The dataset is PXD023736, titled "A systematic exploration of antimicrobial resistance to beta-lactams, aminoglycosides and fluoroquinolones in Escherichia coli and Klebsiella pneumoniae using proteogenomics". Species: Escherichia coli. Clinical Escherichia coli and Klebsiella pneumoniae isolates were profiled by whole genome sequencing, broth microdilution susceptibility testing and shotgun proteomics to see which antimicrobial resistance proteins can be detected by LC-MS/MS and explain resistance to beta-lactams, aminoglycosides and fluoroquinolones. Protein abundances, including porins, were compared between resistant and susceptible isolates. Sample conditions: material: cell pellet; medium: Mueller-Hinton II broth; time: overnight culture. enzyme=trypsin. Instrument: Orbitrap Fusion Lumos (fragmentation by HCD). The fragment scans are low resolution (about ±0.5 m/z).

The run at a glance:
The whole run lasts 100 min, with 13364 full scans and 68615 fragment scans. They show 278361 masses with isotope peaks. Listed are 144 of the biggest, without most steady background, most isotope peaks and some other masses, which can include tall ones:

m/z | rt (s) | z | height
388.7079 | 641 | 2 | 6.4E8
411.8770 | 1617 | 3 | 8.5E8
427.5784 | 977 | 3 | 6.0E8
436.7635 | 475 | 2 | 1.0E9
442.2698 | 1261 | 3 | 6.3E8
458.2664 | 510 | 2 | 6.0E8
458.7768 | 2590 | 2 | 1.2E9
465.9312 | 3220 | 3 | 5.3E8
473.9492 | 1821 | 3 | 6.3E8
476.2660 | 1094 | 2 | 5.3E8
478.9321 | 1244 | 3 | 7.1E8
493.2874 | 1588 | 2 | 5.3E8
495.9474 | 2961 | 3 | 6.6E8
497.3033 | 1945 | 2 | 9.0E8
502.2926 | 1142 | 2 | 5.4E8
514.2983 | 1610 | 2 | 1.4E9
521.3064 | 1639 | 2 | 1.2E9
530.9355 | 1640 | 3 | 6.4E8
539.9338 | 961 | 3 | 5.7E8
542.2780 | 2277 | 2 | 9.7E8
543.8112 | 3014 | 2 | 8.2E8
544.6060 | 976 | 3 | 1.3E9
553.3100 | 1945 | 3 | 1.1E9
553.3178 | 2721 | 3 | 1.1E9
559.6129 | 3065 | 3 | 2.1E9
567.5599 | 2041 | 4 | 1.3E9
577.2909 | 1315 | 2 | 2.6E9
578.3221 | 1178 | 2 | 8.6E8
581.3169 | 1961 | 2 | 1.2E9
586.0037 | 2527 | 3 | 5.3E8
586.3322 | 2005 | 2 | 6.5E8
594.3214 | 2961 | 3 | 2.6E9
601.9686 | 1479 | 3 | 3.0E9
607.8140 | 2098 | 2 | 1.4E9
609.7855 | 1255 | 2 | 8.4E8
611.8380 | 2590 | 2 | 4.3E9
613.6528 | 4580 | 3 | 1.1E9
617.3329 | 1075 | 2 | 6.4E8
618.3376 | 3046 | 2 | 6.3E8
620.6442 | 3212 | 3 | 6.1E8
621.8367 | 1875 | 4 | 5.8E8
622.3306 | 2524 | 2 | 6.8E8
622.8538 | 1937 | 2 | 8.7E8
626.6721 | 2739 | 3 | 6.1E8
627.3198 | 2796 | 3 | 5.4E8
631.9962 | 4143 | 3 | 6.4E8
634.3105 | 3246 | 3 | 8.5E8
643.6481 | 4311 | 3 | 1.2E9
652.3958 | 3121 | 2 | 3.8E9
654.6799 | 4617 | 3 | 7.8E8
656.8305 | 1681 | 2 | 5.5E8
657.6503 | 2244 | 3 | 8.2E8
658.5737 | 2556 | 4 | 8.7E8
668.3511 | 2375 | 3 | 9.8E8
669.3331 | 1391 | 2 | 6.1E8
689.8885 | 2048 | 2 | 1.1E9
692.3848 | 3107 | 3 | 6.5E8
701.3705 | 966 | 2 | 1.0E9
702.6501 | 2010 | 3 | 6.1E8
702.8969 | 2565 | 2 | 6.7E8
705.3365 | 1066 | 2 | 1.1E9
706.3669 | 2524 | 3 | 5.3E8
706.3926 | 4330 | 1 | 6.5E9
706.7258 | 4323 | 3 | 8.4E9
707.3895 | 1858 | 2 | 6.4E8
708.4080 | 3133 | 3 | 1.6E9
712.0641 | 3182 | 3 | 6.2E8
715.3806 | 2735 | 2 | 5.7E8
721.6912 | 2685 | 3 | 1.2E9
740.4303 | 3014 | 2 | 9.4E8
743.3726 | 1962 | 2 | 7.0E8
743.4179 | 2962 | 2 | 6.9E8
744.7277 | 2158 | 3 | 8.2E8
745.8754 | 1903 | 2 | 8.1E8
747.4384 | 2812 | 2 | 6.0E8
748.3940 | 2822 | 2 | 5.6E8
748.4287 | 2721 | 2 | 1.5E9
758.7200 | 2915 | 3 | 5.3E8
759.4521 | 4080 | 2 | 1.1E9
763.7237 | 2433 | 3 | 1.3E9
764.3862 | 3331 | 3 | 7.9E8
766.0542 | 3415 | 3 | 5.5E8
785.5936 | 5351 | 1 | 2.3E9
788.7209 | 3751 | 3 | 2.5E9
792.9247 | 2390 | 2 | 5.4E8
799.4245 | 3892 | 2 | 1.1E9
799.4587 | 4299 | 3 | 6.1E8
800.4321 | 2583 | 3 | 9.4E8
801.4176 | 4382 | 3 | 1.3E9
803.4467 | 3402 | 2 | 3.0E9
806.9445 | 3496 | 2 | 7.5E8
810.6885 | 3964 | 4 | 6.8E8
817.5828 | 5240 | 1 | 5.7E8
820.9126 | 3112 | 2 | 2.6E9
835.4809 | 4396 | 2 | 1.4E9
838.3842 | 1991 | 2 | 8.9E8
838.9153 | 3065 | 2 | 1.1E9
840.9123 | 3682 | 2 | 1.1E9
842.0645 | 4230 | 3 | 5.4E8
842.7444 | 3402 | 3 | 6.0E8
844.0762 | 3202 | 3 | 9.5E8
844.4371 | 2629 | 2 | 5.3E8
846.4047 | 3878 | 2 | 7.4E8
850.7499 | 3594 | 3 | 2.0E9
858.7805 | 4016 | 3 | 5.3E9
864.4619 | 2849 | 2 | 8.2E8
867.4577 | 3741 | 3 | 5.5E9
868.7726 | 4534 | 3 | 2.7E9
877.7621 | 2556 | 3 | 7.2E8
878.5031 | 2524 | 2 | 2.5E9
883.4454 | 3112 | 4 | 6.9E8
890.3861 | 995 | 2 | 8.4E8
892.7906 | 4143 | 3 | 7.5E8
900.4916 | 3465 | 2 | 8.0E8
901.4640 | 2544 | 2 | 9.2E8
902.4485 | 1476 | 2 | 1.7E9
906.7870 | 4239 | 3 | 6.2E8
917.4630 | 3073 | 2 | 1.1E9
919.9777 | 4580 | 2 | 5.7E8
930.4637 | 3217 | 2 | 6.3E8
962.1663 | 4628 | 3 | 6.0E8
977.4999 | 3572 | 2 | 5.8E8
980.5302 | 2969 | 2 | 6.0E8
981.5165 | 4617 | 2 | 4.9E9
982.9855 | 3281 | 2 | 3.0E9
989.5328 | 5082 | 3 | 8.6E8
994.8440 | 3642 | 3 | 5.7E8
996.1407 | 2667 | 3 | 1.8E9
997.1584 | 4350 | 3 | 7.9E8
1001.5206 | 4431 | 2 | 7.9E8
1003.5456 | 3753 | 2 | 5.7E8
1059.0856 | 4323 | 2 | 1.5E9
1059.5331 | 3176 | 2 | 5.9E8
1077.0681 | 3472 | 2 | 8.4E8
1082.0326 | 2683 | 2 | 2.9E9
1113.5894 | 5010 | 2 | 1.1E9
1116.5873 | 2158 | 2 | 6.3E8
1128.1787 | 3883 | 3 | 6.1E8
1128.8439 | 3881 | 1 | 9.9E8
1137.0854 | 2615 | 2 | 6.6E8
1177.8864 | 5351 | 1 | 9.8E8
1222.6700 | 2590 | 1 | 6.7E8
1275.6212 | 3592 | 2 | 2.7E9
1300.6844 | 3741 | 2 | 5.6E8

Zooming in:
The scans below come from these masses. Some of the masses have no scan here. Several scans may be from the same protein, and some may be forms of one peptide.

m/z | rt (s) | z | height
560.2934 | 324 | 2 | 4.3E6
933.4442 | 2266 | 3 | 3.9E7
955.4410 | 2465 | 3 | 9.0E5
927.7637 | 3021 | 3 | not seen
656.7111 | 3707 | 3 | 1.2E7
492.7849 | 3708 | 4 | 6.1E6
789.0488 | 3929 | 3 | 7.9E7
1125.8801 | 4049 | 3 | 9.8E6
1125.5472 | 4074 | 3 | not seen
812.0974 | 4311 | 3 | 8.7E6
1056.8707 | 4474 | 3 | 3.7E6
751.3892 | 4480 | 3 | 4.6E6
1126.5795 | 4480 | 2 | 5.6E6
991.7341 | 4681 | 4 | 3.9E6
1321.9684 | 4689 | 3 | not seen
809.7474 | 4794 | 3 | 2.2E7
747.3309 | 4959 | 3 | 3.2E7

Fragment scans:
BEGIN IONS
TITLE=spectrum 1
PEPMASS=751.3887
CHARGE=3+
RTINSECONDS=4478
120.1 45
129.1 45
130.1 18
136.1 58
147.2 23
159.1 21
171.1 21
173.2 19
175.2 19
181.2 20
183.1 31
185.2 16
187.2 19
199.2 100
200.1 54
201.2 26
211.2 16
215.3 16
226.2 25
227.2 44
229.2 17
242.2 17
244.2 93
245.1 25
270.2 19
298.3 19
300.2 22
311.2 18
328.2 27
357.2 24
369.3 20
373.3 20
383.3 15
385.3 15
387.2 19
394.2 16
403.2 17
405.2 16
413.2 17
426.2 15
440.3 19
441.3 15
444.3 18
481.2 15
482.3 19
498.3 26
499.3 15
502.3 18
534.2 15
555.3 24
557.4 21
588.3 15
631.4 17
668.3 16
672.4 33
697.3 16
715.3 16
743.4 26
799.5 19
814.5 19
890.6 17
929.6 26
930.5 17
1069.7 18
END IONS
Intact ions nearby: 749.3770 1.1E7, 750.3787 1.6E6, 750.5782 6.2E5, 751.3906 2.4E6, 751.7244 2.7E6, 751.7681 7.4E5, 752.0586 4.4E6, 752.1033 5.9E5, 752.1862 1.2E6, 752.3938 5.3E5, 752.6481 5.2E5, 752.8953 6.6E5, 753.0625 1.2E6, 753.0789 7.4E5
Candidate peptides:
- LISAMDFYPTALDAADISIPK: secure, 99%
Explained peaks:
147.2	y1
244.2	y2
357.2	y3
444.3	y4
557.4	y5
672.4	y6
743.4	y7
814.5	y8
929.6	y9
227.2	b2
385.3	b4
631.4	b6
129.1	y1-18
226.2	y2-18
498.3	b5-18
199.2	a2
120.1	F immonium
136.1	Y immonium
930.5	y9 iso1

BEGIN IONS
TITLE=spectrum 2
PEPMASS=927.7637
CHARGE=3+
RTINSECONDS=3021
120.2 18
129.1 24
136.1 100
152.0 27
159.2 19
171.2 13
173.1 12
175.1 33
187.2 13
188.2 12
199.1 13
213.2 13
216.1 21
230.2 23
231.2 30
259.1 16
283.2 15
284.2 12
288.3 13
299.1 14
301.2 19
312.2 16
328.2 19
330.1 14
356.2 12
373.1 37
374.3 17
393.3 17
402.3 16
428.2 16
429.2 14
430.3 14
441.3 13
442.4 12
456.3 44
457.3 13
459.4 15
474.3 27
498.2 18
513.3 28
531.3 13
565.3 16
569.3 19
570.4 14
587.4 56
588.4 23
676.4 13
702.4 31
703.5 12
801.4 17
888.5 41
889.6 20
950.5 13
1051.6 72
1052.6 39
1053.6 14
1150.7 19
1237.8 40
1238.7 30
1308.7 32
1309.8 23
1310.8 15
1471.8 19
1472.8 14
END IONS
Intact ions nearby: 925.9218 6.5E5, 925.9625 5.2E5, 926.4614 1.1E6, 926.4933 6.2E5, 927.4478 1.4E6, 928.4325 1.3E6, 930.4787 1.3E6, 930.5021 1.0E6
Candidate peptides:
- [Gln->pyro-Glu]-QFNTGSQTADNYYASVYSVDQGVKR: secure, 99%
Explained peaks:
175.1	y1
402.3	y3
459.4	y4
230.2	y4^2
587.4	y5
702.4	y6
801.4	y7
888.5	y8
1051.6	y9
1150.7	y10
1237.8	y11
1308.7	y12
1471.8	y13
259.1	b2
373.1	b3
474.3	b4
531.3	b5
441.3	y4-18
356.2	b3-17
456.3	b4-18
513.3	b5-18
231.2	a2
120.2	F immonium
136.1	Y immonium
588.4	y5 iso1
703.5	y6 iso1
889.6	y8 iso1
1052.6	y9 iso1
1238.7	y11 iso1
1309.8	y12 iso1
1472.8	y13 iso1

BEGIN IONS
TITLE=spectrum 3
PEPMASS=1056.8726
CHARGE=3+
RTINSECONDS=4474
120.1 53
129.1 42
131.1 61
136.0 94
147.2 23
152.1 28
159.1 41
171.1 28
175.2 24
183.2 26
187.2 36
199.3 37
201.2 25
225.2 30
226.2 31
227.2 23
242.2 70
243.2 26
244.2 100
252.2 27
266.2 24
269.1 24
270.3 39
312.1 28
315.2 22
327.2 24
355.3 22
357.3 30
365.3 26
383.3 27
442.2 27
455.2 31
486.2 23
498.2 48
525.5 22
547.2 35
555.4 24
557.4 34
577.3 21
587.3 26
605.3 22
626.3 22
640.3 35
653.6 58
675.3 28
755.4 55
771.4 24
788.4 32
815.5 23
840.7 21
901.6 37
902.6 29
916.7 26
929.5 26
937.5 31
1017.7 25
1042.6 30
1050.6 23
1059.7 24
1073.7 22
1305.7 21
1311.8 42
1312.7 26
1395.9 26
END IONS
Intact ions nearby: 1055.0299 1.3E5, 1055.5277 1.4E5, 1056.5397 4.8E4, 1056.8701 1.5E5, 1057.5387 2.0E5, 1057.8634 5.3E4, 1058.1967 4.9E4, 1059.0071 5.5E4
Candidate peptides:
- LQPGNYDKLISAMDFYPTALDAADISIPK via the M+1 peak: probable, 90%
Explained peaks:
147.2	y1
244.2	y2
357.3	y3
557.4	y5
929.5	y9
1042.6	y10
1311.8	y13
242.2	b2
788.4	b7
129.1	y1-18
226.2	y2-18
225.2	b2-17
771.4	b7-17
1050.6	prec-18^3
120.1	F immonium
136.0	Y immonium
1312.7	y13 iso1

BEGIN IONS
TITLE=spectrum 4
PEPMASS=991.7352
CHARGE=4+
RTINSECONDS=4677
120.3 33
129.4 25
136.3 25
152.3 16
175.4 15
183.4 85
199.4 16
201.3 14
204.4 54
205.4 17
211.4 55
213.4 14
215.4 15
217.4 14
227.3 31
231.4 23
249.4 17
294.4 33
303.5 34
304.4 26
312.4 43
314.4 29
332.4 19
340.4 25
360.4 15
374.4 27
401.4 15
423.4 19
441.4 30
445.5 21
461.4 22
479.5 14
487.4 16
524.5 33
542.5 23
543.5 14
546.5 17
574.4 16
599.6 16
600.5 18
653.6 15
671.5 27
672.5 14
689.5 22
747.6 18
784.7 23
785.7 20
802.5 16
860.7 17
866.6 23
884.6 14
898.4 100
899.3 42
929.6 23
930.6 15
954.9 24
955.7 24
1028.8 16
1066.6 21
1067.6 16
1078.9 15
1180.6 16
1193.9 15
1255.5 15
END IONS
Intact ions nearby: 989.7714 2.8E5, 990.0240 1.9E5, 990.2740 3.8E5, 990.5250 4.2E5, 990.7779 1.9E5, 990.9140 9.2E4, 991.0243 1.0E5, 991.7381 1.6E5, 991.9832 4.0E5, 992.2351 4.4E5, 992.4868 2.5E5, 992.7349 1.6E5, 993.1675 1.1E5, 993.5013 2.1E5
Candidate peptides:
- FGVYSNTDAQDGIPLTETFLPELFQNHGYYTAAVGK: secure, 99%
Explained peaks:
204.4	y2
303.5	y3
374.4	y4
445.5	y5
546.5	y6
929.6	y9
898.4	y16^2
954.9	y17^2
1078.9	y19^2
1193.9	y21^2
884.6	b8
129.4	y1-18
1066.6	y10 or b10-17
1180.6	y11 or b11-18
1255.5	b23^2 or b12
120.3	F immonium
136.3	Y immonium
930.6	y9 iso1

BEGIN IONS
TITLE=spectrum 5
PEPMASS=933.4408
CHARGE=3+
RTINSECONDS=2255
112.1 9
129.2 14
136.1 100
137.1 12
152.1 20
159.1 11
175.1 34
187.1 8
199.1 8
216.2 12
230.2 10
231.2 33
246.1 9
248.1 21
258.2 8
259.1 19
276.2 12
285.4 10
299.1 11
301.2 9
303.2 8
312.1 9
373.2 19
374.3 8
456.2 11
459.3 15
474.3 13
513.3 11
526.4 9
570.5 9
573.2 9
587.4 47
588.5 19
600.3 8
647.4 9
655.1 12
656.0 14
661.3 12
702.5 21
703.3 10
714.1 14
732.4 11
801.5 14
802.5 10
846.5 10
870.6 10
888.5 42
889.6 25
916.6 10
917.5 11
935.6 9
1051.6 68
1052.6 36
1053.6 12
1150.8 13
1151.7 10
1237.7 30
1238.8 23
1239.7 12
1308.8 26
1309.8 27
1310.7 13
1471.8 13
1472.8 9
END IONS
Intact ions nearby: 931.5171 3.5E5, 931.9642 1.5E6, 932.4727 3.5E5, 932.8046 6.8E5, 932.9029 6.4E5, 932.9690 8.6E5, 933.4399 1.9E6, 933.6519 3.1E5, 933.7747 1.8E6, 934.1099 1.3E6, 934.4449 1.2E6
Compared with scan 2, this peptide measures about 17.03 Da heavier. Recurring here: that scan's y6, y7, y8, y9, y10, y11, y12 and y13. Moved by the same mass: that scan's b2 to 276.2.
Candidate peptides:
- QFNTGSQTADNYYASVYSVDQGVKR: secure, 99%
Explained peaks:
175.1	y1
303.2	y2
459.3	y4
230.2	y4^2
587.4	y5
702.5	y6
801.5	y7
888.5	y8
1051.6	y9
1150.8	y10
1237.7	y11
1308.8	y12
655.1	y12^2
1471.8	y13
276.2	b2
935.6	b9
870.6	y8-18
258.2	b2-18
259.1	b2-17
373.2	b3-17
474.3	b4-17
846.5	b8-18
917.5	b9-18
248.1	a2
136.1	Y immonium
588.5	y5 iso1
703.3	y6 iso1
802.5	y7 iso1
889.6	y8 iso1
1052.6	y9 iso1
1151.7	y10 iso1
1238.8	y11 iso1
1472.8	y13 iso1

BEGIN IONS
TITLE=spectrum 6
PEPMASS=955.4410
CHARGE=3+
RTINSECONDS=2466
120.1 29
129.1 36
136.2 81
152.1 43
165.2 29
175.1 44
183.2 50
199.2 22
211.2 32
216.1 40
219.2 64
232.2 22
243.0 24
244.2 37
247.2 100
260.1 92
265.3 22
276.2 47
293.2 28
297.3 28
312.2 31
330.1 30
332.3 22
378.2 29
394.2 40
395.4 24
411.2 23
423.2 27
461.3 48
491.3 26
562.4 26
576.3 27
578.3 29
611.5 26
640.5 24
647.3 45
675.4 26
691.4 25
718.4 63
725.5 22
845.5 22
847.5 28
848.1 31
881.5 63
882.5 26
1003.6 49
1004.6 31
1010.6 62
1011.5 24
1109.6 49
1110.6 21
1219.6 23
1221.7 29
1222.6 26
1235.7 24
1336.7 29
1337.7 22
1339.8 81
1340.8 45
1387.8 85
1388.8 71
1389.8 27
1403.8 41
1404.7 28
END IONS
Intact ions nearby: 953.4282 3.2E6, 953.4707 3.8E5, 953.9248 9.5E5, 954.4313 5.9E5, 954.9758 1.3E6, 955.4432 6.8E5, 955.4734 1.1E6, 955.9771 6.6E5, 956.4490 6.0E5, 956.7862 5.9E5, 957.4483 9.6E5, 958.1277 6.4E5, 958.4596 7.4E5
Candidate peptides:
- VC[Carbamidomethyl]YETGKPAQTEYEVVEYAADNTAR: secure, 99%
Explained peaks:
175.1	y1
461.3	y4
576.3	y5
647.3	y6
718.4	y7
881.5	y8
1010.6	y9
1221.7	y22^2
260.1	b2
423.2	b3
1235.7	b11
330.1	y3-17
1336.7	b24-18^2
232.2	a2
1109.6	y10 or b19^2
136.2	Y immonium
882.5	y8 iso1
1011.5	y9 iso1

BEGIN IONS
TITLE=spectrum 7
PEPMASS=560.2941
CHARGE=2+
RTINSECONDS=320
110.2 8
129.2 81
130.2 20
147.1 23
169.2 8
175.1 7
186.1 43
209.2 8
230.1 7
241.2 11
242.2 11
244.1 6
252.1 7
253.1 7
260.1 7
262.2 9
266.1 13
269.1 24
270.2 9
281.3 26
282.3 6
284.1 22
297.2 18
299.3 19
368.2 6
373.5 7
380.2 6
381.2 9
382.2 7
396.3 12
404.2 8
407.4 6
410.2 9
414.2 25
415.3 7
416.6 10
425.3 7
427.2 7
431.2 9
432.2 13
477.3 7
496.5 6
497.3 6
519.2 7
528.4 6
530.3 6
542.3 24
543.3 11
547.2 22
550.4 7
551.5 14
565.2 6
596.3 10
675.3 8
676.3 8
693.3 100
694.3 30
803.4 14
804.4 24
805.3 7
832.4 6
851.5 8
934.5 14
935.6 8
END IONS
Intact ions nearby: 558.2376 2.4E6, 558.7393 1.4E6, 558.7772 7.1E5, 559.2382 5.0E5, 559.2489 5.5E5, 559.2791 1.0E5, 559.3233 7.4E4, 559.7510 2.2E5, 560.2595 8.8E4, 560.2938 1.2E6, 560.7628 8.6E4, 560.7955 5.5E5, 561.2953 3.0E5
Candidate peptides:
- GKLQPGNYDK: secure, 99%
Explained peaks:
147.1	y1
262.2	y2
425.3	y3
596.3	y5
693.3	y6
934.5	y8
186.1	b2
299.3	b3
427.2	b4
129.2	y1-18
244.1	y2-18
675.3	y6-18
803.4	y7-18
804.4	y7-17
169.2	b2-17
281.3	b3-18
410.2	b4-17
551.5	prec-18^2
694.3	y6 iso1
805.3	y7-17 iso1
935.6	y8 iso1

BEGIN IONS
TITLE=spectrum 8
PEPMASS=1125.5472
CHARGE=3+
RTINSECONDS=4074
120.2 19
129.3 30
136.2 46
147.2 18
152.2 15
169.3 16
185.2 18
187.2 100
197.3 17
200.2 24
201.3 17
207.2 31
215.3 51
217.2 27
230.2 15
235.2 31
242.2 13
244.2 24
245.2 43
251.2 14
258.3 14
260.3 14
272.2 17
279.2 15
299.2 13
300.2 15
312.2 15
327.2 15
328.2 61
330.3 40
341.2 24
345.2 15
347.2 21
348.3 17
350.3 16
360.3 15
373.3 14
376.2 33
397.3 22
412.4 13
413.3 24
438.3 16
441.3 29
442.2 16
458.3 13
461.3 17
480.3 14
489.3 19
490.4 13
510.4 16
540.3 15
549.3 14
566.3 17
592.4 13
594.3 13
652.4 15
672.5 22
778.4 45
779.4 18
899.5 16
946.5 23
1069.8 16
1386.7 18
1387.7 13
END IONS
Candidate peptides:
- TLDQPFMLYLAYNAPHLPNDNPAPDQYQK: probable, 90%
Explained peaks:
147.2	y1
438.3	y3
566.3	y4
341.2	y5^2
778.4	y6
1386.7	y12
215.3	b2
330.3	b3
458.3	b4
549.3	y4-17
197.3	b2-18
312.2	b3-18
441.3	b4-17
187.2	a2
946.5	y8 or b8
120.2	F immonium
136.2	Y immonium
779.4	y6 iso1
1387.7	y12 iso1

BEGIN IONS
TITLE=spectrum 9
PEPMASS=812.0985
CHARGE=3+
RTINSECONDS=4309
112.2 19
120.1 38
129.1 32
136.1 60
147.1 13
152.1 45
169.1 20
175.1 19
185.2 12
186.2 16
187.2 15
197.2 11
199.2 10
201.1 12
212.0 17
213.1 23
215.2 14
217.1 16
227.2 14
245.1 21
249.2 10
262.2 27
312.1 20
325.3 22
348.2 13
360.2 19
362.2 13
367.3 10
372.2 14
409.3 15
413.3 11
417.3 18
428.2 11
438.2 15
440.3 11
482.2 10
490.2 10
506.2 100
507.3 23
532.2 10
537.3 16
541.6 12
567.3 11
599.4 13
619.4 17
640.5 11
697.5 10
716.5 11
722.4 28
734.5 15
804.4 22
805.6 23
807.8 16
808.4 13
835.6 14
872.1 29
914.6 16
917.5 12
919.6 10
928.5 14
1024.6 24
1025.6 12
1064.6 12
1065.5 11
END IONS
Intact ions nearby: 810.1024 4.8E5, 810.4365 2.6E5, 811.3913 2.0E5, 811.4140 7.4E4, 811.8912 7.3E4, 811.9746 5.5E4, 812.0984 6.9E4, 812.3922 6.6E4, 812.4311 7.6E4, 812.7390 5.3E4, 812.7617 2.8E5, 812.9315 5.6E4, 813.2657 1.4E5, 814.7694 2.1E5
Candidate peptides:
- GKPNIIVLTMDDLGYGQLPFDK: secure, 99%
Explained peaks:
147.1	y1
262.2	y2
409.3	y3
506.2	y4
619.4	y5
804.4	y7
1024.6	y9
186.2	b2
199.2	b4^2
722.4	b7
734.5	b14^2
129.1	y1-18
245.1	y2-17
169.1	b2-17
919.6	b9-17
640.5	b12-18^2
835.6	b8 or b16-18^2
120.1	F immonium
136.1	Y immonium
507.3	y4 iso1
1025.6	y9 iso1

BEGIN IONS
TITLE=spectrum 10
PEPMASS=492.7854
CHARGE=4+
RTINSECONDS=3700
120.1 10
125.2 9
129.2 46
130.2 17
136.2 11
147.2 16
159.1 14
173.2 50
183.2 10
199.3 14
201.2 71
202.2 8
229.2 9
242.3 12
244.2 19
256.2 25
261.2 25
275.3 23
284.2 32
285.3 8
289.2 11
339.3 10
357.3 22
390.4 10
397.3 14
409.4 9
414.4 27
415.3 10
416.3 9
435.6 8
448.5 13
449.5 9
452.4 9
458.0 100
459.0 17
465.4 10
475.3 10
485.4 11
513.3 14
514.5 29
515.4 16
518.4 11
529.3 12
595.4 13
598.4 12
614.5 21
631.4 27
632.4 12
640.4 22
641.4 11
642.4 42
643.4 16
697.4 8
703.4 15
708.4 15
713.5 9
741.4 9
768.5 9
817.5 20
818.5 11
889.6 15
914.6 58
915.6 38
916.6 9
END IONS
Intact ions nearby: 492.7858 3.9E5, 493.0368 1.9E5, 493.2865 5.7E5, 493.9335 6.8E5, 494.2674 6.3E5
Candidate peptides:
- DLKLDGVSLLPWLQDKK: secure, 99%
Explained peaks:
147.2	y1
275.3	y2
390.4	y3
518.4	y4
631.4	y5
817.5	y6
409.4	y6^2
914.6	y7
458.0	y7^2
514.5	y8^2
229.2	b2
357.3	b3
642.4	b6
741.4	b7
129.2	y1-18
339.3	b3-18
452.4	b4-18
201.2	a2
159.1	W immonium
632.4	y5 iso1
643.4	b6 iso1
818.5	y6 iso1
915.6	y7 iso1

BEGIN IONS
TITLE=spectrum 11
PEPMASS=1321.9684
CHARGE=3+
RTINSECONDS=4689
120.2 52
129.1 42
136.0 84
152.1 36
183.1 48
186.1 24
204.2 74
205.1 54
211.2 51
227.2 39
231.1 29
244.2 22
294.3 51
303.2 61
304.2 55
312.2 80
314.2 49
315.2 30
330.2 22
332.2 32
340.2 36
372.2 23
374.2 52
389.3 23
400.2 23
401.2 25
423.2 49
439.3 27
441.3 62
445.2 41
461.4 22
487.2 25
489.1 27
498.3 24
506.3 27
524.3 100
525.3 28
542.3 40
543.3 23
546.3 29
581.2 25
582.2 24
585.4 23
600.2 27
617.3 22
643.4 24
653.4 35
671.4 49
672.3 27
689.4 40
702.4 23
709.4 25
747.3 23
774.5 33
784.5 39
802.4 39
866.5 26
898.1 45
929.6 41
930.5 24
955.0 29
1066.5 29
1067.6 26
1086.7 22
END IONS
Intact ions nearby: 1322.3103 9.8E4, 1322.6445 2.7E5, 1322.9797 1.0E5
The same neutral mass as scan 4, in a different charge state and at about the same time. Shared peaks include scan 4's y2, y3, y4, y5, y6 and y9.
Candidate peptides:
- FGVYSNTDAQDGIPLTETFLPELFQNHGYYTAAVGK: probable, 90%
Explained peaks:
204.2	y2
303.2	y3
152.1	y3^2
374.2	y4
445.2	y5
546.3	y6
709.4	y7
929.6	y9
1066.5	y10
129.1	y1-18
186.1	y2-18
439.3	a4
866.5	b8-18 or y23^3
120.2	F immonium
136.0	Y immonium
930.5	y9 iso1

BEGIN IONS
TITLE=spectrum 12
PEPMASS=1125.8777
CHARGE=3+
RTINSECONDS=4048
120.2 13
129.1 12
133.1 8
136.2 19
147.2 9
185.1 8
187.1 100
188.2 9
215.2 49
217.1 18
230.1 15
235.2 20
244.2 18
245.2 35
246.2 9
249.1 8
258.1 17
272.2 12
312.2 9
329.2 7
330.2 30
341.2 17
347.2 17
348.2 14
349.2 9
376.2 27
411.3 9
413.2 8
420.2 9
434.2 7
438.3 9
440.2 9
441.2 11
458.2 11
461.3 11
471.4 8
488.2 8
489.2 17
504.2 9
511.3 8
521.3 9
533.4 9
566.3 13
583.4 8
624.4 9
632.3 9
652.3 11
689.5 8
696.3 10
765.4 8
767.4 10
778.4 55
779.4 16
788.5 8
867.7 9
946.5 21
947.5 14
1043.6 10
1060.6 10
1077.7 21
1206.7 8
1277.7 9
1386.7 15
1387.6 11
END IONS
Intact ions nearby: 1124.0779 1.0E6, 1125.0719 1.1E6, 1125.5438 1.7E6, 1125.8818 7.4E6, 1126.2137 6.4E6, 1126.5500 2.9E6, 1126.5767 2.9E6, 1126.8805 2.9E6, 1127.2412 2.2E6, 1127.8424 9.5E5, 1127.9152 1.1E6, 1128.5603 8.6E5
Candidate peptides:
- TLDQPFMLYLAYNAPHLPNDNPAPDQYQK via the M+1 peak: uncertain, 60%
- TLDQPFMLYLAYN[Deamidated]APHLPNDNPAPDQYQK: outside chance, 15%
- TLDQPFMLYLAYNAPHLPN[Deamidated]DNPAPDQYQK: outside chance, 5%
- anything else: outside chance, 20%
Explained peaks (first sequence):
147.2	y1
438.3	y3
566.3	y4
341.2	y5^2
778.4	y6
1060.6	y9
1386.7	y12
867.7	y15^2
215.2	b2
330.2	b3
458.2	b4
129.1	y1-18
420.2	y3-18
312.2	b3-18
440.2	b4-18
441.2	b4-17
187.1	a2
946.5	y8 or b8
1043.6	b18^2 or y9-17
120.2	F immonium
136.2	Y immonium
779.4	y6 iso1
1387.6	y12 iso1

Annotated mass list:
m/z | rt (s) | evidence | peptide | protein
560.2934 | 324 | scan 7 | GKLQPGNYDK | ydeN
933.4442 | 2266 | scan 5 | QFNTGSQTADNYYASVYSVDQGVKR | ydeN
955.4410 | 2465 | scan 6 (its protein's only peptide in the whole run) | VC[Carbamidomethyl]YETGKPAQTEYEVVEYAADNTAR | rluA (rests on one peptide)
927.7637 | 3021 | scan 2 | [Gln->pyro-Glu]-QFNTGSQTADNYYASVYSVDQGVKR | ydeN
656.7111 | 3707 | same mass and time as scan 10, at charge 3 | DLKLDGVSLLPWLQDKK | ydeN
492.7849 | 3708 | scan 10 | DLKLDGVSLLPWLQDKK | ydeN
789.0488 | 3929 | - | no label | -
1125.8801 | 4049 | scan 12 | TLDQPFMLYLAYNAPHLPNDNPAPDQYQK via the M+1 peak (uncertain) | ydeN, if the peptide is right
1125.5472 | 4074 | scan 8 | TLDQPFMLYLAYNAPHLPNDNPAPDQYQK | ydeN
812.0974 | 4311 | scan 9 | GKPNIIVLTMDDLGYGQLPFDK | ydeN
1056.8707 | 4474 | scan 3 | LQPGNYDKLISAMDFYPTALDAADISIPK via the M+1 peak | ydeN
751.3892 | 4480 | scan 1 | LISAMDFYPTALDAADISIPK | ydeN
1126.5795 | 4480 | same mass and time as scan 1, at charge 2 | LISAMDFYPTALDAADISIPK | ydeN
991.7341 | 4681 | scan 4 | FGVYSNTDAQDGIPLTETFLPELFQNHGYYTAAVGK | ydeN
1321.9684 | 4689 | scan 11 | FGVYSNTDAQDGIPLTETFLPELFQNHGYYTAAVGK | ydeN
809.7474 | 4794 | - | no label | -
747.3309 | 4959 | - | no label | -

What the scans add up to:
- Scans 1, 2, 3, 4, 5, 7, 8, 9, 10 and 11: 8 peptides of Uncharacterized sulfatase YdeN (ydeN, P77318). These scans cover residues 56-77, 148-183, 271-324 and 382-429 of its 560 residues. Scan 12 may belong here too.